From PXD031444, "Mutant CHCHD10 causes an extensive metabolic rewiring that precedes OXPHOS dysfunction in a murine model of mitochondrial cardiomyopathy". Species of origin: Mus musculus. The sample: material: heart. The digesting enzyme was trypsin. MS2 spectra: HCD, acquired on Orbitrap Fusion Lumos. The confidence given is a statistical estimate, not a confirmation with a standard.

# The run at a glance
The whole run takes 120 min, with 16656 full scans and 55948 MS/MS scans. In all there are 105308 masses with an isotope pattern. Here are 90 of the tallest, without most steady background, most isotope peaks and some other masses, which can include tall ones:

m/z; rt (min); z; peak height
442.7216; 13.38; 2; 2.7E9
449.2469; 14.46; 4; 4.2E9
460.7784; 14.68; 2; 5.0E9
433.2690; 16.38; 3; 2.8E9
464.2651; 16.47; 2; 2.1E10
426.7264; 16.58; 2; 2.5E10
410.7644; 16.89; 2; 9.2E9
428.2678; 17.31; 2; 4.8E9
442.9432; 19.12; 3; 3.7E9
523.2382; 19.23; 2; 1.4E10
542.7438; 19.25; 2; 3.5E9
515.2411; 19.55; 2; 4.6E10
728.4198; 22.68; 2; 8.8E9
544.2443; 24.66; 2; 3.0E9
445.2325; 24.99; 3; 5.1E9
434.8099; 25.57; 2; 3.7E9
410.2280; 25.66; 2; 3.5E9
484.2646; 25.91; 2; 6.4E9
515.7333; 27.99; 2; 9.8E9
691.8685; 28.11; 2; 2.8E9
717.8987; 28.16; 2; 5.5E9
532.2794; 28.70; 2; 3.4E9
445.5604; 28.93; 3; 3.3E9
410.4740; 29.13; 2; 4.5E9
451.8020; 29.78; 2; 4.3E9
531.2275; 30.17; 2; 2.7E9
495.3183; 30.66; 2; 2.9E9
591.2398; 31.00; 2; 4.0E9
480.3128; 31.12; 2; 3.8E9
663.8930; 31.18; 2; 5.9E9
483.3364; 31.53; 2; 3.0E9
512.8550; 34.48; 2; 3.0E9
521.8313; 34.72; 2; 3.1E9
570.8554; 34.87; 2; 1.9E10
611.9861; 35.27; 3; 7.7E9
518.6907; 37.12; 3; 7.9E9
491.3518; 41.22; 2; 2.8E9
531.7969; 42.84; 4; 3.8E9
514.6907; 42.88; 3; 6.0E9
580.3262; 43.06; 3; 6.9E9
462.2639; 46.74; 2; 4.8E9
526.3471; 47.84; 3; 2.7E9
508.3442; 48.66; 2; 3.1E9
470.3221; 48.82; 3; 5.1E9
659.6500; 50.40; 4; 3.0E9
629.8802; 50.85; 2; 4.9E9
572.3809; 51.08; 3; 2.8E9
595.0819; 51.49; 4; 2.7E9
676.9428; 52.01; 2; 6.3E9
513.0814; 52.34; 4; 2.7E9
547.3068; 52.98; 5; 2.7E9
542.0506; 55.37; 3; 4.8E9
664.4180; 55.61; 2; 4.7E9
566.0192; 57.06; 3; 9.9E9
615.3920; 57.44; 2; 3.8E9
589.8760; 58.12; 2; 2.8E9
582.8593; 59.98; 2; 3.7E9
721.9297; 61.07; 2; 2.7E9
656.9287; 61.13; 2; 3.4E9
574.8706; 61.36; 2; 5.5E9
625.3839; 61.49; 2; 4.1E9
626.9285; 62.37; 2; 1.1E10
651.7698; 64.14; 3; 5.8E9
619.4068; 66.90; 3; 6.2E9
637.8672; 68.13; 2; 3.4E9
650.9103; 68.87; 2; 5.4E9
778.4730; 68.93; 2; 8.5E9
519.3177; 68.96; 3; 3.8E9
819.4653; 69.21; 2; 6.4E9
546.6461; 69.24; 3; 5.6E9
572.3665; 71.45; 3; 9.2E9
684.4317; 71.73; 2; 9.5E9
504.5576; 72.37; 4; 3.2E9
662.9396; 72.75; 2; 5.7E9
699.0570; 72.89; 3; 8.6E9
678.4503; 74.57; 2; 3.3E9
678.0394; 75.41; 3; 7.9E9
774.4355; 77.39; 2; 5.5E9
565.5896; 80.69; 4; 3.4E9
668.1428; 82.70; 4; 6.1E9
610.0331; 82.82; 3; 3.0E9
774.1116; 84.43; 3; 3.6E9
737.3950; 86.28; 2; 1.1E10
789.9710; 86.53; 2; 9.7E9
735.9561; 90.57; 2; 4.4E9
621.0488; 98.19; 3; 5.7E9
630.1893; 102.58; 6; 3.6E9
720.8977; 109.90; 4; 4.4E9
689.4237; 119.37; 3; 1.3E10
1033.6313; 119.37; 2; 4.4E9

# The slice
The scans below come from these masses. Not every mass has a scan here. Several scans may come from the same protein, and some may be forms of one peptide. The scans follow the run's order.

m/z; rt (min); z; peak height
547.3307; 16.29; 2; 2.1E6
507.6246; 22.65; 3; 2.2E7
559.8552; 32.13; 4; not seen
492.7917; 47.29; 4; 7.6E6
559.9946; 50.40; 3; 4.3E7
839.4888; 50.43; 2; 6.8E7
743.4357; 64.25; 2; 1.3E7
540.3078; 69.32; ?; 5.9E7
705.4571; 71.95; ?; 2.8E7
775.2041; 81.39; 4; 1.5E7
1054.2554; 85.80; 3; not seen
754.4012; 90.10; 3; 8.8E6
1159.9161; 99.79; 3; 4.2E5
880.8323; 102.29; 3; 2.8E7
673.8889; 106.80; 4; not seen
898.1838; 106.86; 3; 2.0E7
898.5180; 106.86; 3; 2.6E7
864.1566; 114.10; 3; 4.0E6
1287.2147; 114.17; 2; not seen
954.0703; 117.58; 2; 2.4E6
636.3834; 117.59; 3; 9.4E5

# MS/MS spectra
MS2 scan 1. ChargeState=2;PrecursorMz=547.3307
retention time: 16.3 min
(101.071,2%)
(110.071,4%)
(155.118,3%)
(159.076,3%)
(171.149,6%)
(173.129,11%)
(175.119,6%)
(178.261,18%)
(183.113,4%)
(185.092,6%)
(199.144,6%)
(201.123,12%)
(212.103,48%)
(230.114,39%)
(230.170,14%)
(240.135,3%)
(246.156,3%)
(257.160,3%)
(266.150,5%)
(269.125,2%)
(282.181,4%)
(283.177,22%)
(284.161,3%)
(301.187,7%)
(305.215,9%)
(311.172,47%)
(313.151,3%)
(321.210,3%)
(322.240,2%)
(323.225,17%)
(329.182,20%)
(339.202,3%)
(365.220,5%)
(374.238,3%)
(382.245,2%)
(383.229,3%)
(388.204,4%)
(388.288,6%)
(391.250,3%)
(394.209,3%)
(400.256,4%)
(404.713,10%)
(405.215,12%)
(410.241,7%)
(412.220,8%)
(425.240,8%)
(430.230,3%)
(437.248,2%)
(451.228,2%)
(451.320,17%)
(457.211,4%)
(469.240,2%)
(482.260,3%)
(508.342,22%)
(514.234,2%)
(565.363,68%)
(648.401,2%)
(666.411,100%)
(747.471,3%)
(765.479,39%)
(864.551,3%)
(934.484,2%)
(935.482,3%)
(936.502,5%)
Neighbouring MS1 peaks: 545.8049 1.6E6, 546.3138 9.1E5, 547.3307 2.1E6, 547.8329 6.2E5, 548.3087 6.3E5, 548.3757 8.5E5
First choice: GATVVTGGK[TMTpro] (confidence 0.99)
Source protein: Succinate-semialdehyde dehydrogenase, mitochondrial (Aldh5a1, Q8BWF0)
Interpreted peaks: 451.32 -> y_1 | 508.34 -> y_2 | 565.36 -> y_3 | 666.41 -> y_4 | 765.48 -> y_5 | 864.55 -> y_6 | 230.11 -> b_3 | 329.18 -> b_4 | 648.40 -> y_4-H2O | 747.47 -> y_5-H2O | 374.24 -> y_5-H2O^2 | 212.10 -> b_3-H2O | 311.17 -> b_4-H2O | 410.24 -> b_5-H2O | 101.07 -> a_2 | 301.19 -> a_4 | 159.08 -> TG internal | 171.15 -> VV-CO internal | 173.13 -> TV-CO internal | 183.11 -> TV-H2O internal | 199.14 -> VV internal | 201.12 -> TV internal | 305.22 -> intact tag

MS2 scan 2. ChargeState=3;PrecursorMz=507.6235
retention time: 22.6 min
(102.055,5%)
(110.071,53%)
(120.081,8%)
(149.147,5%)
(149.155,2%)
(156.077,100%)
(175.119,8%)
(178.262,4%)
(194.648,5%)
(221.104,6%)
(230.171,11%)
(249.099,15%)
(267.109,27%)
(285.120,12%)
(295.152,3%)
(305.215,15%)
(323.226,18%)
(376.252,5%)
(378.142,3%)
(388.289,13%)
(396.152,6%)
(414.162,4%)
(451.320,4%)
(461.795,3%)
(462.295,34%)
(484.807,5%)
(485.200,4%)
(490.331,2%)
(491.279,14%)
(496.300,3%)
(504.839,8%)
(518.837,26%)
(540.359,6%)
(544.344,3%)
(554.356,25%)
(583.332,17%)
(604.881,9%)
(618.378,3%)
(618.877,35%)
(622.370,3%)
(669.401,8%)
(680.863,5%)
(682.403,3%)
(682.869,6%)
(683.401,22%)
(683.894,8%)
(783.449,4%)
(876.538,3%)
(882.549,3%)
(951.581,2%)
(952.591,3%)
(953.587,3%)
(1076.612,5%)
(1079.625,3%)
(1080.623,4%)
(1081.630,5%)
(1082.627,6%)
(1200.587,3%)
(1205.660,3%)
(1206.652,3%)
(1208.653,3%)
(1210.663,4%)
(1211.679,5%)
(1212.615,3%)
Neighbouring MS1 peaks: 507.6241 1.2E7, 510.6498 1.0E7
First choice: no confident match

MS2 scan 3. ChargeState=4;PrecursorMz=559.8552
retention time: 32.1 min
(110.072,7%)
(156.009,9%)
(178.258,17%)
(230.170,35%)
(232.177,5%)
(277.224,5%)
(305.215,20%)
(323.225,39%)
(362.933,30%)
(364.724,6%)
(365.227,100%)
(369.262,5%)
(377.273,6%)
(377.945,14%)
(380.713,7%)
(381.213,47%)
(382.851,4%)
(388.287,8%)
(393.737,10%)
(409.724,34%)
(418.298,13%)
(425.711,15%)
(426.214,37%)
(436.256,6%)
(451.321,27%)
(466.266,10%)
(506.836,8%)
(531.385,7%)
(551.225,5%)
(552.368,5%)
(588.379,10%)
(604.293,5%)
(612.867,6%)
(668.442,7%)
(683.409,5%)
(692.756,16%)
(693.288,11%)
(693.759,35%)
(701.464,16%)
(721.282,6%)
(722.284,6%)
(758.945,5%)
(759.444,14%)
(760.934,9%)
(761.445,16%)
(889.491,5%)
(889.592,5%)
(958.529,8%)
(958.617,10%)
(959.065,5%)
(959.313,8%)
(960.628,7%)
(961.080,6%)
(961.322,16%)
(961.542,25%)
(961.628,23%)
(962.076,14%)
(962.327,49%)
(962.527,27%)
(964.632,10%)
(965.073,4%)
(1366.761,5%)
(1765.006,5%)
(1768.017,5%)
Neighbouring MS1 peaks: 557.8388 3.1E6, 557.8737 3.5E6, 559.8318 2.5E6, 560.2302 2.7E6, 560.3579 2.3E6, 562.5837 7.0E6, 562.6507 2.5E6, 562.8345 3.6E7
First choice: [TMTpro]-K[TMTpro]IMQDK[TMTpro]EK[TMTpro] (confidence 0.85) or anything else (confidence 0.15)
Source protein: Uncharacterized protein C1orf198 homolog (Q8C3W1)
Interpreted peaks: 451.32 -> y_1 | 506.84 -> y_3^2 | 369.26 -> b_1^2 | 612.87 -> b_5^2 | 964.63 -> b_3-NH3 | 305.22 -> intact tag

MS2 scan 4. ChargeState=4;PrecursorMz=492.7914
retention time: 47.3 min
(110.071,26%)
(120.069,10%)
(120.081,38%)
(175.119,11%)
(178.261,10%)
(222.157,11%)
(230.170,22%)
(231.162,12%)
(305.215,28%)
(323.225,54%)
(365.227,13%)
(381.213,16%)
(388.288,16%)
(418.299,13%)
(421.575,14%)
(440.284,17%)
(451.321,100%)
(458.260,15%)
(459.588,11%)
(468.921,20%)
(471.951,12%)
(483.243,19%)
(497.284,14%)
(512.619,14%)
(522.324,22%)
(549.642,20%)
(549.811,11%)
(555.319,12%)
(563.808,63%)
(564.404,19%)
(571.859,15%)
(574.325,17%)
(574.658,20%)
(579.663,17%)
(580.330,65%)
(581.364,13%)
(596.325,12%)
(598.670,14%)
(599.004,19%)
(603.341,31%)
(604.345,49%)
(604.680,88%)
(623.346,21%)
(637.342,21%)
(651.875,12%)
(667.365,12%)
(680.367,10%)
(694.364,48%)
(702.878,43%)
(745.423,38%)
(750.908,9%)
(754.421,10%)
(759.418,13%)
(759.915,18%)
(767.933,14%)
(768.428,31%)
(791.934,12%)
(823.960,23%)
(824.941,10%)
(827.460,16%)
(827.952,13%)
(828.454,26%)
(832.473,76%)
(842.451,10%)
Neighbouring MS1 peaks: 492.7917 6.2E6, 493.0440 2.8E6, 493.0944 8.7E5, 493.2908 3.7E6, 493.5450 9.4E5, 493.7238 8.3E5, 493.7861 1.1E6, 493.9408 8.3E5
First choice: [TMTpro]-RWERPNFNIK[TMTpro] (confidence 0.90)
Source protein: Large ribosomal subunit protein bL19m (Mrpl19, Q9D338)
Interpreted peaks: 451.32 -> y_1 | 564.40 -> y_2 | 754.42 -> y_9^2 | 231.16 -> b_1^2 | 702.88 -> b_8^2 | 468.92 -> b_8^3 | 759.42 -> b_9^2 | 745.42 -> y_9-H2O^2 | 458.26 -> b_4-NH3^2 | 563.81 -> b_6-NH3^2 | 637.34 -> b_7-NH3^2 | 694.36 -> b_8-NH3^2 | 750.91 -> b_9-NH3^2 | 120.08 -> imm F | 305.22 -> intact tag | 759.92 -> b_9^2 isotope

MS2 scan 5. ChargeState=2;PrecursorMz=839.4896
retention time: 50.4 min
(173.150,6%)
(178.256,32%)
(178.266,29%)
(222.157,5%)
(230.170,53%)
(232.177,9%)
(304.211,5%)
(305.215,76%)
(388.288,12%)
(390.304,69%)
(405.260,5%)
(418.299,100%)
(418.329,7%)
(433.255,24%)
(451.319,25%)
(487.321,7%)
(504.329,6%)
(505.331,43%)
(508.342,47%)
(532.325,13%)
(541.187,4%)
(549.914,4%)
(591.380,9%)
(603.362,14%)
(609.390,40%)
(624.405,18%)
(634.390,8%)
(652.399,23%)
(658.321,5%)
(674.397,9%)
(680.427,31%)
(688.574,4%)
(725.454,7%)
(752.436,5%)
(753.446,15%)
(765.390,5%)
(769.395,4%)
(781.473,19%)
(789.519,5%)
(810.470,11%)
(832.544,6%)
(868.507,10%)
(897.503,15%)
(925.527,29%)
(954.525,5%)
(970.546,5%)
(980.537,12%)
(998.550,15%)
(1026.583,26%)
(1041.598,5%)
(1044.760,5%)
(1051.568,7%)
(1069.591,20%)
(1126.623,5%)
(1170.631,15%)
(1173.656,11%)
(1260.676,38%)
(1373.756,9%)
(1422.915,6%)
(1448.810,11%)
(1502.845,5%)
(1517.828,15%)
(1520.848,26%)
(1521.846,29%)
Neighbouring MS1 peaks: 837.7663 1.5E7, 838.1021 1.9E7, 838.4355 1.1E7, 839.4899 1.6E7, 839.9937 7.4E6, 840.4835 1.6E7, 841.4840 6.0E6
First choice: [TMTpro]-ISFTGSTATGK[TMTpro] (confidence 0.99)
Source protein: Succinate-semialdehyde dehydrogenase, mitochondrial (Aldh5a1, Q8BWF0)
Interpreted peaks: 451.32 -> y_1 | 508.34 -> y_2 | 609.39 -> y_3 | 680.43 -> y_4 | 781.47 -> y_5 | 868.51 -> y_6 | 925.53 -> y_7 | 1026.58 -> y_8 | 1260.68 -> y_10 | 418.30 -> b_1 | 505.33 -> b_2 | 652.40 -> b_3 | 753.45 -> b_4 | 810.47 -> b_5 | 897.50 -> b_6 | 998.55 -> b_7 | 1069.59 -> b_8 | 1170.63 -> b_9 | 591.38 -> y_3-H2O | 487.32 -> b_2-H2O | 634.39 -> b_3-H2O | 980.54 -> b_7-H2O | 1051.57 -> b_8-H2O | 390.30 -> a_1 | 624.41 -> a_3 | 725.45 -> a_4 | 1041.60 -> a_8 | 305.22 -> intact tag

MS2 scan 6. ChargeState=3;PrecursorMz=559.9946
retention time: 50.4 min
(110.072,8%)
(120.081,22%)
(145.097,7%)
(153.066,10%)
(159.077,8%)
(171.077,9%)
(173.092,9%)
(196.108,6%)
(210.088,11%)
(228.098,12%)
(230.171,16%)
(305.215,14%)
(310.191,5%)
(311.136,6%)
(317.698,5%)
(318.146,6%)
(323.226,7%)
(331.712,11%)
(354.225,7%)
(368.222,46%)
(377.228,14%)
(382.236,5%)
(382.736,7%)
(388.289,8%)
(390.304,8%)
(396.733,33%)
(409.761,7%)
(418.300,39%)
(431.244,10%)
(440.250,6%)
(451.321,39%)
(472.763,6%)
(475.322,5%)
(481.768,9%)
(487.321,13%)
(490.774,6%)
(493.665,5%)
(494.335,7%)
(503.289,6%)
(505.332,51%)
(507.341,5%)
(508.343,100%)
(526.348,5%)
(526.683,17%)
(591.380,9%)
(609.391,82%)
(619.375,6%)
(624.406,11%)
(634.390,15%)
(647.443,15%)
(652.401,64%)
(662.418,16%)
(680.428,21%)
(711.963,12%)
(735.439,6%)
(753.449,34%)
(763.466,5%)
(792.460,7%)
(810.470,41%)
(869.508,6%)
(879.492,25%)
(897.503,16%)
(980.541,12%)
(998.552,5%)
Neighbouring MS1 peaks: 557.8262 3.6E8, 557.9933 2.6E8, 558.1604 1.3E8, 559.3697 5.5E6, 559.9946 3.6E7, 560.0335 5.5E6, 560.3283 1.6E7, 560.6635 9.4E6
Same neutral mass as scan 5, in a different charge state and at about the same time. The peaks in common include that scan's b_4, b_5, b_6, b_7, y_1, y_2, y_3 and y_4.
First choice: [TMTpro]-ISFTGSTATGK[TMTpro] (confidence 0.99)
Source protein: Succinate-semialdehyde dehydrogenase, mitochondrial (Aldh5a1, Q8BWF0)
Interpreted peaks: 451.32 -> y_1 | 508.34 -> y_2 | 609.39 -> y_3 | 680.43 -> y_4 | 418.30 -> b_1 | 505.33 -> b_2 | 652.40 -> b_3 | 753.45 -> b_4 | 810.47 -> b_5 | 897.50 -> b_6 | 998.55 -> b_7 | 591.38 -> y_3-H2O | 662.42 -> y_4-H2O | 331.71 -> y_4-H2O^2 | 763.47 -> y_5-H2O | 382.24 -> y_5-H2O^2 | 487.32 -> b_2-H2O | 634.39 -> b_3-H2O | 735.44 -> b_4-H2O | 792.46 -> b_5-H2O | 879.49 -> b_6-H2O | 980.54 -> b_7-H2O | 390.30 -> a_1 | 624.41 -> a_3 | 869.51 -> a_6 | 145.10 -> TA-CO internal | 159.08 -> TG internal | 173.09 -> TA internal | 120.08 -> imm F | 305.22 -> intact tag

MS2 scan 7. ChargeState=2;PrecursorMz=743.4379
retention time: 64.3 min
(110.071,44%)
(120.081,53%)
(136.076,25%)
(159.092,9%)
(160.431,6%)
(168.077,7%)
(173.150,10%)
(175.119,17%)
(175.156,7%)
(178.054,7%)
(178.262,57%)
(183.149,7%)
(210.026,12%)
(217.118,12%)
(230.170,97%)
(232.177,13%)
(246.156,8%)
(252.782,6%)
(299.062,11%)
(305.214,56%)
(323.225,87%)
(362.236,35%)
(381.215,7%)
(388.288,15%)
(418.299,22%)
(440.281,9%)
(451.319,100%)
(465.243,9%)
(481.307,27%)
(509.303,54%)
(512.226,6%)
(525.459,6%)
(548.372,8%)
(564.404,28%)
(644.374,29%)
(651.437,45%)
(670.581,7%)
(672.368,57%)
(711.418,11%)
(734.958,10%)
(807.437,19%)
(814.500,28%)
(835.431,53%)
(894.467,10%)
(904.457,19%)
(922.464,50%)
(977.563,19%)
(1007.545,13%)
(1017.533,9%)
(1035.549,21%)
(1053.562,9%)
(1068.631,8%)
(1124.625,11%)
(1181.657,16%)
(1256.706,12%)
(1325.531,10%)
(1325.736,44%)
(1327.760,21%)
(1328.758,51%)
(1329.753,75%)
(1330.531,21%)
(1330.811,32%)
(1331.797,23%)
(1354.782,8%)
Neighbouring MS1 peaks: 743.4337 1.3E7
First choice: [TMTpro]-GFYYSLK[TMTpro] (confidence 0.99)
Source protein: Microfibril-associated glycoprotein 4 (Mfap4, Q9D1H9)
Interpreted peaks: 451.32 -> y_1 | 564.40 -> y_2 | 651.44 -> y_3 | 814.50 -> y_4 | 977.56 -> y_5 | 1124.63 -> y_6 | 362.24 -> b_1 | 509.30 -> b_2 | 672.37 -> b_3 | 835.43 -> b_4 | 922.46 -> b_5 | 1035.55 -> b_6 | 904.46 -> b_5-H2O | 1017.53 -> b_6-H2O | 481.31 -> a_2 | 644.37 -> a_3 | 807.44 -> a_4 | 894.47 -> a_5 | 120.08 -> imm F | 136.08 -> imm Y | 305.21 -> intact tag

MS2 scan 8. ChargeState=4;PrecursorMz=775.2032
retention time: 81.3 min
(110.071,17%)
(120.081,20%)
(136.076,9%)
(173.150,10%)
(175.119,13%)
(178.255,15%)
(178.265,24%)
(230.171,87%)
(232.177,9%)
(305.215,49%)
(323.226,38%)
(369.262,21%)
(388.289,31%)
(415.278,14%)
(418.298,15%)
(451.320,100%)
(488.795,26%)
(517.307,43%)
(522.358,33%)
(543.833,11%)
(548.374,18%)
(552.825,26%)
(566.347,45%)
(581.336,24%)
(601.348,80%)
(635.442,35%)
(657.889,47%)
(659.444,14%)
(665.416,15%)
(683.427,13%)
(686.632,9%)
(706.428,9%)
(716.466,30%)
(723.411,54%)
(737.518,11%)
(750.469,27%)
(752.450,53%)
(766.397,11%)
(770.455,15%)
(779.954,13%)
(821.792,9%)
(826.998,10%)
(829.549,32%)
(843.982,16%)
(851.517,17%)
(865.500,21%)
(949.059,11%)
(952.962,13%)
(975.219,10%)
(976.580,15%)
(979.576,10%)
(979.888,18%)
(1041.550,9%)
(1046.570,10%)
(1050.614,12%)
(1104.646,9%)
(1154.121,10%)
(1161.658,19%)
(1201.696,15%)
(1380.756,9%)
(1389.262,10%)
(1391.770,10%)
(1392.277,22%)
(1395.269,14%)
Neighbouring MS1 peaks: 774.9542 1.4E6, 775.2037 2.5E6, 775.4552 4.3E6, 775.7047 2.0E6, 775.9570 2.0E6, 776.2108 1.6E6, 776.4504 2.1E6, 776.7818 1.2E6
First choice: [TMTpro]-K[TMTpro]WYDLMIQNK[TMTpro]DDLAK[TMTpro] (confidence 0.99)
Source protein: Succinate-semialdehyde dehydrogenase, mitochondrial (Aldh5a1, Q8BWF0)
Interpreted peaks: 451.32 -> y_1 | 522.36 -> y_2 | 635.44 -> y_3 | 750.47 -> y_4 | 865.50 -> y_5 | 706.43 -> y_7^2 | 770.46 -> y_8^2 | 827.00 -> y_9^2 | 949.06 -> y_11^2 | 737.52 -> b_1 | 369.26 -> b_1^2 | 543.83 -> b_3^2 | 1201.70 -> b_4 | 601.35 -> b_4^2 | 657.89 -> b_5^2 | 723.41 -> b_6^2 | 779.95 -> b_7^2 | 843.98 -> b_8^2 | 821.79 -> b_12^3 | 136.08 -> imm Y | 305.22 -> intact tag

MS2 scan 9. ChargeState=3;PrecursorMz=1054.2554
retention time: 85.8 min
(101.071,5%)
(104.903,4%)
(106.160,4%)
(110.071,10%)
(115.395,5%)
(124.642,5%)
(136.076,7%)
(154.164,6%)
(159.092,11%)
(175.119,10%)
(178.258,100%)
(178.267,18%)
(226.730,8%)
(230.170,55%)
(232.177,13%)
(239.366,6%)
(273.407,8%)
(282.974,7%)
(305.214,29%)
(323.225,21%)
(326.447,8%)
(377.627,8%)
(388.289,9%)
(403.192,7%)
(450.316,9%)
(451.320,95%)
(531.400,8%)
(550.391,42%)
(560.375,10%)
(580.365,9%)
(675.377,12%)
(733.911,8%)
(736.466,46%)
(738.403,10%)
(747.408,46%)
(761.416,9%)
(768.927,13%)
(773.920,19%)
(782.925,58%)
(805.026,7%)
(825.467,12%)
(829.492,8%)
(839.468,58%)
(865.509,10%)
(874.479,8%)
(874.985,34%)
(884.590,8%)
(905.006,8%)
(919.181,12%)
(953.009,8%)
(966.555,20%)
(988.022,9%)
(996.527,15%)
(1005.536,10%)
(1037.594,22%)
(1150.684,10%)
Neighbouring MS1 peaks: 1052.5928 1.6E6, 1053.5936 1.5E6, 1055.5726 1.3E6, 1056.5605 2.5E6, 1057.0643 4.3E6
First choice: [TMTpro]-FK[TMTpro]TFGC[Carbamidomethyl]GSAIASSSLATEWVK[TMTpro] selected as M+1 (confidence 0.99)
Source protein: Iron-sulfur cluster assembly enzyme ISCU (Iscu, Q9D7P6)
Interpreted peaks: 451.32 -> y_1 | 550.39 -> y_2 | 736.47 -> y_3 | 865.51 -> y_4 | 966.56 -> y_5 | 1037.59 -> y_6 | 1150.68 -> y_7 | 884.59 -> b_2 | 675.38 -> b_6^2 | 747.41 -> b_8^2 | 782.93 -> b_9^2 | 839.47 -> b_10^2 | 874.99 -> b_11^2 | 1005.54 -> b_14^2 | 825.47 -> y_13-NH3^2 | 738.40 -> b_8-H2O^2 | 773.92 -> b_9-H2O^2 | 953.01 -> b_13-H2O^2 | 996.53 -> b_14-H2O^2 | 159.09 -> imm W | 305.21 -> intact tag

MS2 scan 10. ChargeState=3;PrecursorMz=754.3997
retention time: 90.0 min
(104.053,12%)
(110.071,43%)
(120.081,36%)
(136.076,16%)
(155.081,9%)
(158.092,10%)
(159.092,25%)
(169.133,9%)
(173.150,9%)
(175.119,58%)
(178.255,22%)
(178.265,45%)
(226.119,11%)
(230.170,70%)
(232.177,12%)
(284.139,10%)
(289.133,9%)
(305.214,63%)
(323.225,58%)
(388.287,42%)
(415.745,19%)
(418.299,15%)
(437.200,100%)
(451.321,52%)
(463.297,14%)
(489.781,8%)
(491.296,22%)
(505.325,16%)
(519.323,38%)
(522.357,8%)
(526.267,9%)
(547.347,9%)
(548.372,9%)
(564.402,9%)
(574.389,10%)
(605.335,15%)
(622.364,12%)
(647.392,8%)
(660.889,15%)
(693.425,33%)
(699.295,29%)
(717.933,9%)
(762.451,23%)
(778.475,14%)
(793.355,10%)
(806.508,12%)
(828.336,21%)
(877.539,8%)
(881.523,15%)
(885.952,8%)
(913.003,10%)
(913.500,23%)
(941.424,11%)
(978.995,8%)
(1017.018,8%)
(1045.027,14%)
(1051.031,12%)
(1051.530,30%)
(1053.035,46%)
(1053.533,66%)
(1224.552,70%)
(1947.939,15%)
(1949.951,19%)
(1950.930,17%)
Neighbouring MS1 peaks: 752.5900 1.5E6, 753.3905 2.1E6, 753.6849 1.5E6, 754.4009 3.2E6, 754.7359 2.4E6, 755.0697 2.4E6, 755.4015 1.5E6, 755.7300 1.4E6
First choice: [TMTpro]-WNK[TMTpro]PWIEFDMMR (confidence 0.99)
Source protein: Large ribosomal subunit protein bL19m (Mrpl19, Q9D338)
Interpreted peaks: 175.12 -> y_1 | 437.20 -> y_3 | 699.30 -> y_5 | 828.34 -> y_6 | 941.42 -> y_7 | 1224.55 -> y_9 | 885.95 -> y_11^2 | 491.30 -> b_1 | 605.34 -> b_2 | 519.32 -> b_3^2 | 660.89 -> b_5^2 | 913.00 -> b_9^2 | 158.09 -> y_1-NH3 | 289.13 -> y_2-NH3 | 463.30 -> a_1 | 526.27 -> PWIE internal | 104.05 -> imm M | 120.08 -> imm F | 159.09 -> imm W | 305.21 -> intact tag

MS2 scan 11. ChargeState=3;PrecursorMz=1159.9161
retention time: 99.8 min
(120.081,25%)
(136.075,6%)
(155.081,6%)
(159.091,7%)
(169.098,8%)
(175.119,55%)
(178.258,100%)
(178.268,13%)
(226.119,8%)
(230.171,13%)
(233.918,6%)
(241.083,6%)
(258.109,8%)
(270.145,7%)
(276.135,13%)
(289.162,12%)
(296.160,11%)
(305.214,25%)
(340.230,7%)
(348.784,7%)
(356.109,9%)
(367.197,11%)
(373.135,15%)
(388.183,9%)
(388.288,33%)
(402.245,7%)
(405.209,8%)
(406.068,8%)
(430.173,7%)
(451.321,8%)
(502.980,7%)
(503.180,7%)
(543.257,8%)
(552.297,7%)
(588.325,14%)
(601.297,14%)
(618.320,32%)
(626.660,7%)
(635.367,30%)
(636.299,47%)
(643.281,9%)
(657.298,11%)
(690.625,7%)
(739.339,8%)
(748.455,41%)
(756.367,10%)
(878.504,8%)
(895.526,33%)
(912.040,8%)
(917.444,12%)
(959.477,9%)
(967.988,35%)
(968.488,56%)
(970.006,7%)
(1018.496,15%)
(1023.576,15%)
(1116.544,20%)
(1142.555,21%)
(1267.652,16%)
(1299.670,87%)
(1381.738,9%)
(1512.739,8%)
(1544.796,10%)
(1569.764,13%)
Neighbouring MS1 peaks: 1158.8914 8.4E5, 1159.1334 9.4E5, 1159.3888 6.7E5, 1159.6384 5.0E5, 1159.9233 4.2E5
First choice: K[TMTpro]SDLFQEDLYPPTAGPDPALTAEEWLGGR (confidence 0.65) or [TMTpro]-KSDLFQEDLYPPTAGPDPALTAEEWLGGR (confidence 0.25)
Source protein: Coronin-1A (Coro1a, O89053)
Interpreted peaks (top candidate): 175.12 -> y_1 | 289.16 -> y_3 | 402.25 -> y_4 | 588.33 -> y_5 | 917.44 -> y_8 | 1018.50 -> y_9 | 1299.67 -> y_12 | 756.37 -> y_14^2 | 967.99 -> y_19^2 | 635.37 -> b_3 | 748.46 -> b_4 | 895.53 -> b_5 | 1023.58 -> b_6 | 1267.65 -> b_8 | 959.48 -> y_19-NH3^2 | 878.50 -> b_5-NH3 | 226.12 -> AGP internal | 270.15 -> PTA internal | 296.16 -> PPT internal | 367.20 -> PPTA internal | 373.14 -> QED internal | 120.08 -> imm F | 136.08 -> imm Y | 159.09 -> imm W | 305.21 -> intact tag | 968.49 -> y_19^2 isotope

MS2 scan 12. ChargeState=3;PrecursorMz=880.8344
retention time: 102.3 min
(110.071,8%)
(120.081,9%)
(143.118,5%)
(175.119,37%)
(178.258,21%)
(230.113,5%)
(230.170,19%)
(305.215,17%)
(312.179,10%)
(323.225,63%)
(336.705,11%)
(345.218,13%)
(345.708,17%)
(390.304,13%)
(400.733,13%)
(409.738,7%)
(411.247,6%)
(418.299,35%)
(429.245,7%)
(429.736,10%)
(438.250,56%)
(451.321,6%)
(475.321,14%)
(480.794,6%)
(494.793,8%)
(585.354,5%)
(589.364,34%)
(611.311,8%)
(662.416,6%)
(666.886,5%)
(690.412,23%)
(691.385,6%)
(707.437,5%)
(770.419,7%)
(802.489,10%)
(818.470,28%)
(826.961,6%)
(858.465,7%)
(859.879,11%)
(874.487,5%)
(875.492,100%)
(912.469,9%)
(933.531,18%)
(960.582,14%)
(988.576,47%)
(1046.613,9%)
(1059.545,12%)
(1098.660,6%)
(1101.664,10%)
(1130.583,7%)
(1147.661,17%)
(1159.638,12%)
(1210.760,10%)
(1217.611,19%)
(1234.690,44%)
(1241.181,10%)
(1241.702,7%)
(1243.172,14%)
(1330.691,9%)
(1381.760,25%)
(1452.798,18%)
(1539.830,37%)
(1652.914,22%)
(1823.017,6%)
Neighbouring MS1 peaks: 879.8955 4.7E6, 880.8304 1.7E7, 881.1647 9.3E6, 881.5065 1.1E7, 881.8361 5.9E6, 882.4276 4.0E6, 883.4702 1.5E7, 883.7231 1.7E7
First choice: not identified

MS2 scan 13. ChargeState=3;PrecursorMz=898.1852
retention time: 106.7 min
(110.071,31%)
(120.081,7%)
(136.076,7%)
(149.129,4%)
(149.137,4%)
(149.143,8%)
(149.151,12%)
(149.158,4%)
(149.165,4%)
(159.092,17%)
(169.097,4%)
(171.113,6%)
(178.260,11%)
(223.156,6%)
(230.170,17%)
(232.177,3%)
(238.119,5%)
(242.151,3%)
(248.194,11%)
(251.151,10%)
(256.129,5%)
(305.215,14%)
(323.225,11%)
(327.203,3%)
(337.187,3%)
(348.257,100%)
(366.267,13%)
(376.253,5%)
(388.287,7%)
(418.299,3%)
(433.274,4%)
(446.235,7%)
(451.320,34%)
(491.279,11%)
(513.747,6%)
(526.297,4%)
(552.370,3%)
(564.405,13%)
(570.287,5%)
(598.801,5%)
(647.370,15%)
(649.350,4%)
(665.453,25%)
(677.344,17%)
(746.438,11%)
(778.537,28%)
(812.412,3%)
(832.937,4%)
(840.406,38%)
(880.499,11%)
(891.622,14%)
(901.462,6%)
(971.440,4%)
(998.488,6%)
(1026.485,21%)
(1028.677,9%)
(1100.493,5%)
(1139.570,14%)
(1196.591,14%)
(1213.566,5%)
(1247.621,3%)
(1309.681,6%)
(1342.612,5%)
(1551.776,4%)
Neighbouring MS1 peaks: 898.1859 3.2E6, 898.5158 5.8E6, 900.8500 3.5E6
First choice: [TMTpro]-ADGEYWLGLQNLHLLTLK[TMTpro] (confidence 0.99)
Source protein: Microfibril-associated glycoprotein 4 (Mfap4, Q9D1H9)
Interpreted peaks: 451.32 -> y_1 | 564.41 -> y_2 | 665.45 -> y_3 | 778.54 -> y_4 | 891.62 -> y_5 | 1028.68 -> y_6 | 376.25 -> b_1 | 491.28 -> b_2 | 677.34 -> b_4 | 840.41 -> b_5 | 1026.49 -> b_6 | 1139.57 -> b_7 | 1196.59 -> b_8 | 1309.68 -> b_9 | 1551.78 -> b_11 | 901.46 -> b_13^2 | 348.26 -> a_1 | 649.35 -> a_4 | 812.41 -> a_5 | 998.49 -> a_6 | 171.11 -> LG internal | 223.16 -> LH-CO internal | 242.15 -> LQ internal | 251.15 -> LH internal | 110.07 -> imm H | 136.08 -> imm Y | 159.09 -> imm W | 305.22 -> intact tag

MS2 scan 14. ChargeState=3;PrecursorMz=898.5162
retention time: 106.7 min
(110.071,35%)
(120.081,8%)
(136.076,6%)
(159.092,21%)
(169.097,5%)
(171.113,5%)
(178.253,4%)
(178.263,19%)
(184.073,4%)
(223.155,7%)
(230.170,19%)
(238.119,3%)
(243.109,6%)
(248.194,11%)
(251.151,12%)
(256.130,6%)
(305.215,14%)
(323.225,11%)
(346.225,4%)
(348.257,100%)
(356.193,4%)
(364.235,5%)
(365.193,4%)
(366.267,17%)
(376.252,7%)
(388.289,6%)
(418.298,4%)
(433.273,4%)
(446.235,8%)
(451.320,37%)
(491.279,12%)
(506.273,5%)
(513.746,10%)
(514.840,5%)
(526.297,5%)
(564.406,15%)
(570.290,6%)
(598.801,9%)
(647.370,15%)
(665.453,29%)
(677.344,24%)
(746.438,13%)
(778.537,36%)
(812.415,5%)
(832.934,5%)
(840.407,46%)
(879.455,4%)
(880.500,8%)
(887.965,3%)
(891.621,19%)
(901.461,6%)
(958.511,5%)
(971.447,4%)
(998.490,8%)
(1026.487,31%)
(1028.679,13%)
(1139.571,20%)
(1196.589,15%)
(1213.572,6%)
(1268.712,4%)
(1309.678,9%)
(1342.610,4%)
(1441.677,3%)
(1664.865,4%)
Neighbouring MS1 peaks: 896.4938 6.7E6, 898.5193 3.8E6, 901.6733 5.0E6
First choice: [TMTpro]-ADGEYWLGLQNLHLLTLK[TMTpro] selected as M+1 (confidence 0.99)
Source protein: Microfibril-associated glycoprotein 4 (Mfap4, Q9D1H9)
Interpreted peaks: 451.32 -> y_1 | 564.41 -> y_2 | 665.45 -> y_3 | 778.54 -> y_4 | 891.62 -> y_5 | 1028.68 -> y_6 | 514.84 -> y_6^2 | 376.25 -> b_1 | 491.28 -> b_2 | 677.34 -> b_4 | 840.41 -> b_5 | 1026.49 -> b_6 | 1139.57 -> b_7 | 1196.59 -> b_8 | 1309.68 -> b_9 | 1664.87 -> b_12 | 901.46 -> b_13^2 | 348.26 -> a_1 | 812.42 -> a_5 | 998.49 -> a_6 | 171.11 -> LG internal | 223.16 -> LH-CO internal | 243.11 -> QN internal | 251.15 -> LH internal | 356.19 -> LQN internal | 364.24 -> LHL internal | 365.19 -> NLH internal | 110.07 -> imm H | 136.08 -> imm Y | 159.09 -> imm W | 305.22 -> intact tag

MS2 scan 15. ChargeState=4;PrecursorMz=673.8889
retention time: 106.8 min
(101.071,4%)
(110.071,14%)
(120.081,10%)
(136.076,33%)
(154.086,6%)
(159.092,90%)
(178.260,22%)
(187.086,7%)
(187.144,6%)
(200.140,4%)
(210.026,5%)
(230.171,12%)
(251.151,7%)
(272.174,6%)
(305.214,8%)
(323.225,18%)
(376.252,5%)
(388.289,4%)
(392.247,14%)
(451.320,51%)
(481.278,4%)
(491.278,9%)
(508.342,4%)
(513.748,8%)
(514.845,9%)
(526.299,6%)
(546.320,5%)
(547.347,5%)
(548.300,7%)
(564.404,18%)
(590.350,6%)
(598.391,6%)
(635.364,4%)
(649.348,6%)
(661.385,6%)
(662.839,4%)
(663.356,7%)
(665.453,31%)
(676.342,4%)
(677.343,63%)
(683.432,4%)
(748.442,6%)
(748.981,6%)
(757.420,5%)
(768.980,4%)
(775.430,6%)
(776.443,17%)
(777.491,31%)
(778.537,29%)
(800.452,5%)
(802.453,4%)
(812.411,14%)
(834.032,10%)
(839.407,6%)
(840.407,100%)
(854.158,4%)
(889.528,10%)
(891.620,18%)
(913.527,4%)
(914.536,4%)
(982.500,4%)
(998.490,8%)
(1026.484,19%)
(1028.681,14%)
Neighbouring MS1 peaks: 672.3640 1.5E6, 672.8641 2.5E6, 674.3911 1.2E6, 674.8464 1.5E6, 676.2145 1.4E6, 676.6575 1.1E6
Same neutral mass as scan 13, at another charge and at about the same time. Shared peaks include that scan's b_5, b_6, y_1, y_2, y_3, y_4, y_5 and y_6.
First choice: [TMTpro]-ADGEYWLGLQNLHLLTLK[TMTpro] (confidence 0.99)
Source protein: Microfibril-associated glycoprotein 4 (Mfap4, Q9D1H9)
Interpreted peaks: 451.32 -> y_1 | 564.40 -> y_2 | 665.45 -> y_3 | 778.54 -> y_4 | 891.62 -> y_5 | 1028.68 -> y_6 | 514.85 -> y_6^2 | 748.98 -> y_10^2 | 777.49 -> y_11^2 | 834.03 -> y_12^2 | 376.25 -> b_1 | 491.28 -> b_2 | 548.30 -> b_3 | 677.34 -> b_4 | 840.41 -> b_5 | 1026.48 -> b_6 | 683.43 -> y_9-H2O^2 | 768.98 -> y_11-NH3^2 | 649.35 -> a_4 | 812.41 -> a_5 | 998.49 -> a_6 | 251.15 -> LH internal | 101.07 -> imm Q | 110.07 -> imm H | 136.08 -> imm Y | 159.09 -> imm W | 305.21 -> intact tag

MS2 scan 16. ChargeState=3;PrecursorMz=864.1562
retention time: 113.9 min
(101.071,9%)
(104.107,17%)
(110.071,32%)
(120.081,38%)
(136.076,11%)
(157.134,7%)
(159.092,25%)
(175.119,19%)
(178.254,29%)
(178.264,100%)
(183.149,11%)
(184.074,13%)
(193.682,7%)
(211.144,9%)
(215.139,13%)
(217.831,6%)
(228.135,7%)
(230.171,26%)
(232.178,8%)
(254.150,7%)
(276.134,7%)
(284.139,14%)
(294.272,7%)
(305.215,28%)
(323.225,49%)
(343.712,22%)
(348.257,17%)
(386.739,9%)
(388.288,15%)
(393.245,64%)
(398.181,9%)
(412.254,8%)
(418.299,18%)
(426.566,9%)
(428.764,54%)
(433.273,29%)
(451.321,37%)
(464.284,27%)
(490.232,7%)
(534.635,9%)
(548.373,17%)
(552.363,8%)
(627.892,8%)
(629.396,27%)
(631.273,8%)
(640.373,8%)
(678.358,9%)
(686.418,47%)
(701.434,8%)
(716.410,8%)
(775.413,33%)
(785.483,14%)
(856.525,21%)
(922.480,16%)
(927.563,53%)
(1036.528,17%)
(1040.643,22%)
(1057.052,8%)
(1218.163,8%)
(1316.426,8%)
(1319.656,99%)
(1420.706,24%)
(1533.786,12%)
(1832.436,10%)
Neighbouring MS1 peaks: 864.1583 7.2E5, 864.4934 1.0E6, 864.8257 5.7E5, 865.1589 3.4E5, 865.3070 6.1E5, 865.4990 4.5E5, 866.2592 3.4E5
First choice: [TMTpro]-QPVGVAAIITPW[Oxidation]NFPSAMITR selected as M+1 (confidence 0.70) or [TMTpro]-QPVGVAAIITP[Oxidation]WNFPSAMITR selected as M+1 (confidence 0.20) or anything else (confidence 0.10)
Source protein: Succinate-semialdehyde dehydrogenase, mitochondrial (Aldh5a1, Q8BWF0)
Interpreted peaks (top candidate): 175.12 -> y_1 | 678.36 -> y_6 | 775.41 -> y_7 | 922.48 -> y_8 | 1036.53 -> y_9 | 433.27 -> b_1 | 629.40 -> b_3 | 686.42 -> b_4 | 785.48 -> b_5 | 856.53 -> b_6 | 927.56 -> b_7 | 1040.64 -> b_8 | 228.14 -> GVA internal | 254.15 -> PVG internal | 101.07 -> imm Q | 120.08 -> imm F | 159.09 -> imm W | 305.22 -> intact tag

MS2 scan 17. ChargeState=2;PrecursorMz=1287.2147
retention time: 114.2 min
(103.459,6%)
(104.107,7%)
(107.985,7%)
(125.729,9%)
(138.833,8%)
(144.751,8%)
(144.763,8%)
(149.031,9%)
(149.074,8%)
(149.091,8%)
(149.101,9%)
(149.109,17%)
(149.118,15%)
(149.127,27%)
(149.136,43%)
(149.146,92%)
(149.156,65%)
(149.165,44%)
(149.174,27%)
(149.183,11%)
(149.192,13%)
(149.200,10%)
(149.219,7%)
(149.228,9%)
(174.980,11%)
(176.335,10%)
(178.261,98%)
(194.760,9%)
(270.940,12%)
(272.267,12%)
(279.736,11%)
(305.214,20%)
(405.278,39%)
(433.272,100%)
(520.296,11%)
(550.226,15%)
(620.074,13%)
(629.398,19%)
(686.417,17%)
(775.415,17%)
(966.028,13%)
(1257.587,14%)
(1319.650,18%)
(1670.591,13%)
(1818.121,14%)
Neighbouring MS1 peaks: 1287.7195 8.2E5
First choice: [TMTpro]-QPVGVAAIITPWNFPSAMITR (confidence 0.90)
Source protein: Succinate-semialdehyde dehydrogenase, mitochondrial (Aldh5a1, Q8BWF0)
Interpreted peaks: 520.30 -> y_4 | 775.42 -> y_7 | 1319.65 -> y_11 | 433.27 -> b_1 | 629.40 -> b_3 | 686.42 -> b_4 | 405.28 -> a_1 | 305.21 -> intact tag

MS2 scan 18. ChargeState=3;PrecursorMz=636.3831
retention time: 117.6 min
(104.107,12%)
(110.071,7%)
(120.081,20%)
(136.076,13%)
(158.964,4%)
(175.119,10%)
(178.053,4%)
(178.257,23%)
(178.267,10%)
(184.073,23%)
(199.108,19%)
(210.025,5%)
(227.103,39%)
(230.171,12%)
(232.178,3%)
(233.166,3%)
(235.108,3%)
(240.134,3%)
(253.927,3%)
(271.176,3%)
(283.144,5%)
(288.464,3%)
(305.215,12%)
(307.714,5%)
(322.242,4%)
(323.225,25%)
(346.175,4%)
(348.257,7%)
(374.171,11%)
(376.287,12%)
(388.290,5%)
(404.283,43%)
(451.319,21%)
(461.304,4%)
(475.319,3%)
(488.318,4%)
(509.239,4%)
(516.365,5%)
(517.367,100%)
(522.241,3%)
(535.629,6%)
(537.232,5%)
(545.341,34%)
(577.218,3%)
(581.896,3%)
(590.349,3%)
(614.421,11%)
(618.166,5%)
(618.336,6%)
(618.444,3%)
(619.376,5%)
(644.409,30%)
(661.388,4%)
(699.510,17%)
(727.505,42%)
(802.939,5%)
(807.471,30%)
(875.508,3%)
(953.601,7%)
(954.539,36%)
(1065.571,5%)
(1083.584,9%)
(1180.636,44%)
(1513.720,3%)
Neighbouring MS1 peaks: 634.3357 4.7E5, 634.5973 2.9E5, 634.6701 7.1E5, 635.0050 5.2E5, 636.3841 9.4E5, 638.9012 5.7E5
First choice: [TMTpro]-VLPIPEFYVGSILR (confidence 0.99)
Source protein: Large ribosomal subunit protein bL19m (Mrpl19, Q9D338)
Interpreted peaks: 175.12 -> y_1 | 488.32 -> y_4 | 545.34 -> y_5 | 644.41 -> y_6 | 807.47 -> y_7 | 954.54 -> y_8 | 1083.58 -> y_9 | 1180.64 -> y_10 | 404.28 -> b_1 | 517.37 -> b_2 | 614.42 -> b_3 | 727.51 -> b_4 | 953.60 -> b_6 | 271.18 -> y_2-NH3 | 1065.57 -> y_9-H2O | 376.29 -> a_1 | 699.51 -> a_4 | 199.11 -> PE-CO internal | 227.10 -> PE internal | 374.17 -> PEF internal | 537.23 -> PEFY internal | 120.08 -> imm F | 136.08 -> imm Y | 305.22 -> intact tag

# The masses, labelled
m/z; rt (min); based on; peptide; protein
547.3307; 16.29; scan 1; GATVVTGGK[TMTpro]; Aldh5a1
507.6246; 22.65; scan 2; no label; -
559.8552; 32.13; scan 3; [TMTpro]-K[TMTpro]IMQDK[TMTpro]EK[TMTpro]; Uncharacterized protein C1orf198 homolog (Q8C3W1)
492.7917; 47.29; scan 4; [TMTpro]-RWERPNFNIK[TMTpro]; Mrpl19
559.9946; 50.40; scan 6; [TMTpro]-ISFTGSTATGK[TMTpro]; Aldh5a1
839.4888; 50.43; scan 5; [TMTpro]-ISFTGSTATGK[TMTpro]; Aldh5a1
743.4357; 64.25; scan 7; [TMTpro]-GFYYSLK[TMTpro]; Mfap4
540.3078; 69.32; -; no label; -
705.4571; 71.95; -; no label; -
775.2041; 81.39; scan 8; [TMTpro]-K[TMTpro]WYDLMIQNK[TMTpro]DDLAK[TMTpro]; Aldh5a1
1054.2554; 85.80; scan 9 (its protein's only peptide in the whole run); [TMTpro]-FK[TMTpro]TFGC[Carbamidomethyl]GSAIASSSLATEWVK[TMTpro] selected as M+1; Iscu (rests on one peptide)
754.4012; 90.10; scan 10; [TMTpro]-WNK[TMTpro]PWIEFDMMR; Mrpl19
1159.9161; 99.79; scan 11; K[TMTpro]SDLFQEDLYPPTAGPDPALTAEEWLGGR (site uncertain); Coro1a
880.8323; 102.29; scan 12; no label; -
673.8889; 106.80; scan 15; [TMTpro]-ADGEYWLGLQNLHLLTLK[TMTpro]; Mfap4
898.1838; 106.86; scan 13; [TMTpro]-ADGEYWLGLQNLHLLTLK[TMTpro]; Mfap4
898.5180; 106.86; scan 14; [TMTpro]-ADGEYWLGLQNLHLLTLK[TMTpro] selected as M+1; Mfap4
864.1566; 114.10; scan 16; [TMTpro]-QPVGVAAIITPW[Oxidation]NFPSAMITR selected as M+1 (site uncertain); Aldh5a1
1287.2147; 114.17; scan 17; [TMTpro]-QPVGVAAIITPWNFPSAMITR; Aldh5a1
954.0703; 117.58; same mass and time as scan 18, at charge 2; [TMTpro]-VLPIPEFYVGSILR; Mrpl19
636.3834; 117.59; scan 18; [TMTpro]-VLPIPEFYVGSILR; Mrpl19

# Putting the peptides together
- Scans 1, 5, 6, 8, 16 and 17: 4 peptides of Succinate-semialdehyde dehydrogenase, mitochondrial (Aldh5a1, Q8BWF0). These scans cover residues 114-128, 181-201, 268-278 and 391-399 of its 523 residues.
- Scans 4, 10 and 18: 3 peptides of Large ribosomal subunit protein bL19m (Mrpl19, Q9D338). These scans cover residues 105-118, 232-241 and 260-271 of its 292 residues.
- Scans 7, 13, 14 and 15: 2 peptides of Microfibril-associated glycoprotein 4 (Mfap4, Q9D1H9). These scans cover residues 108-125 and 242-248 of its 257 residues.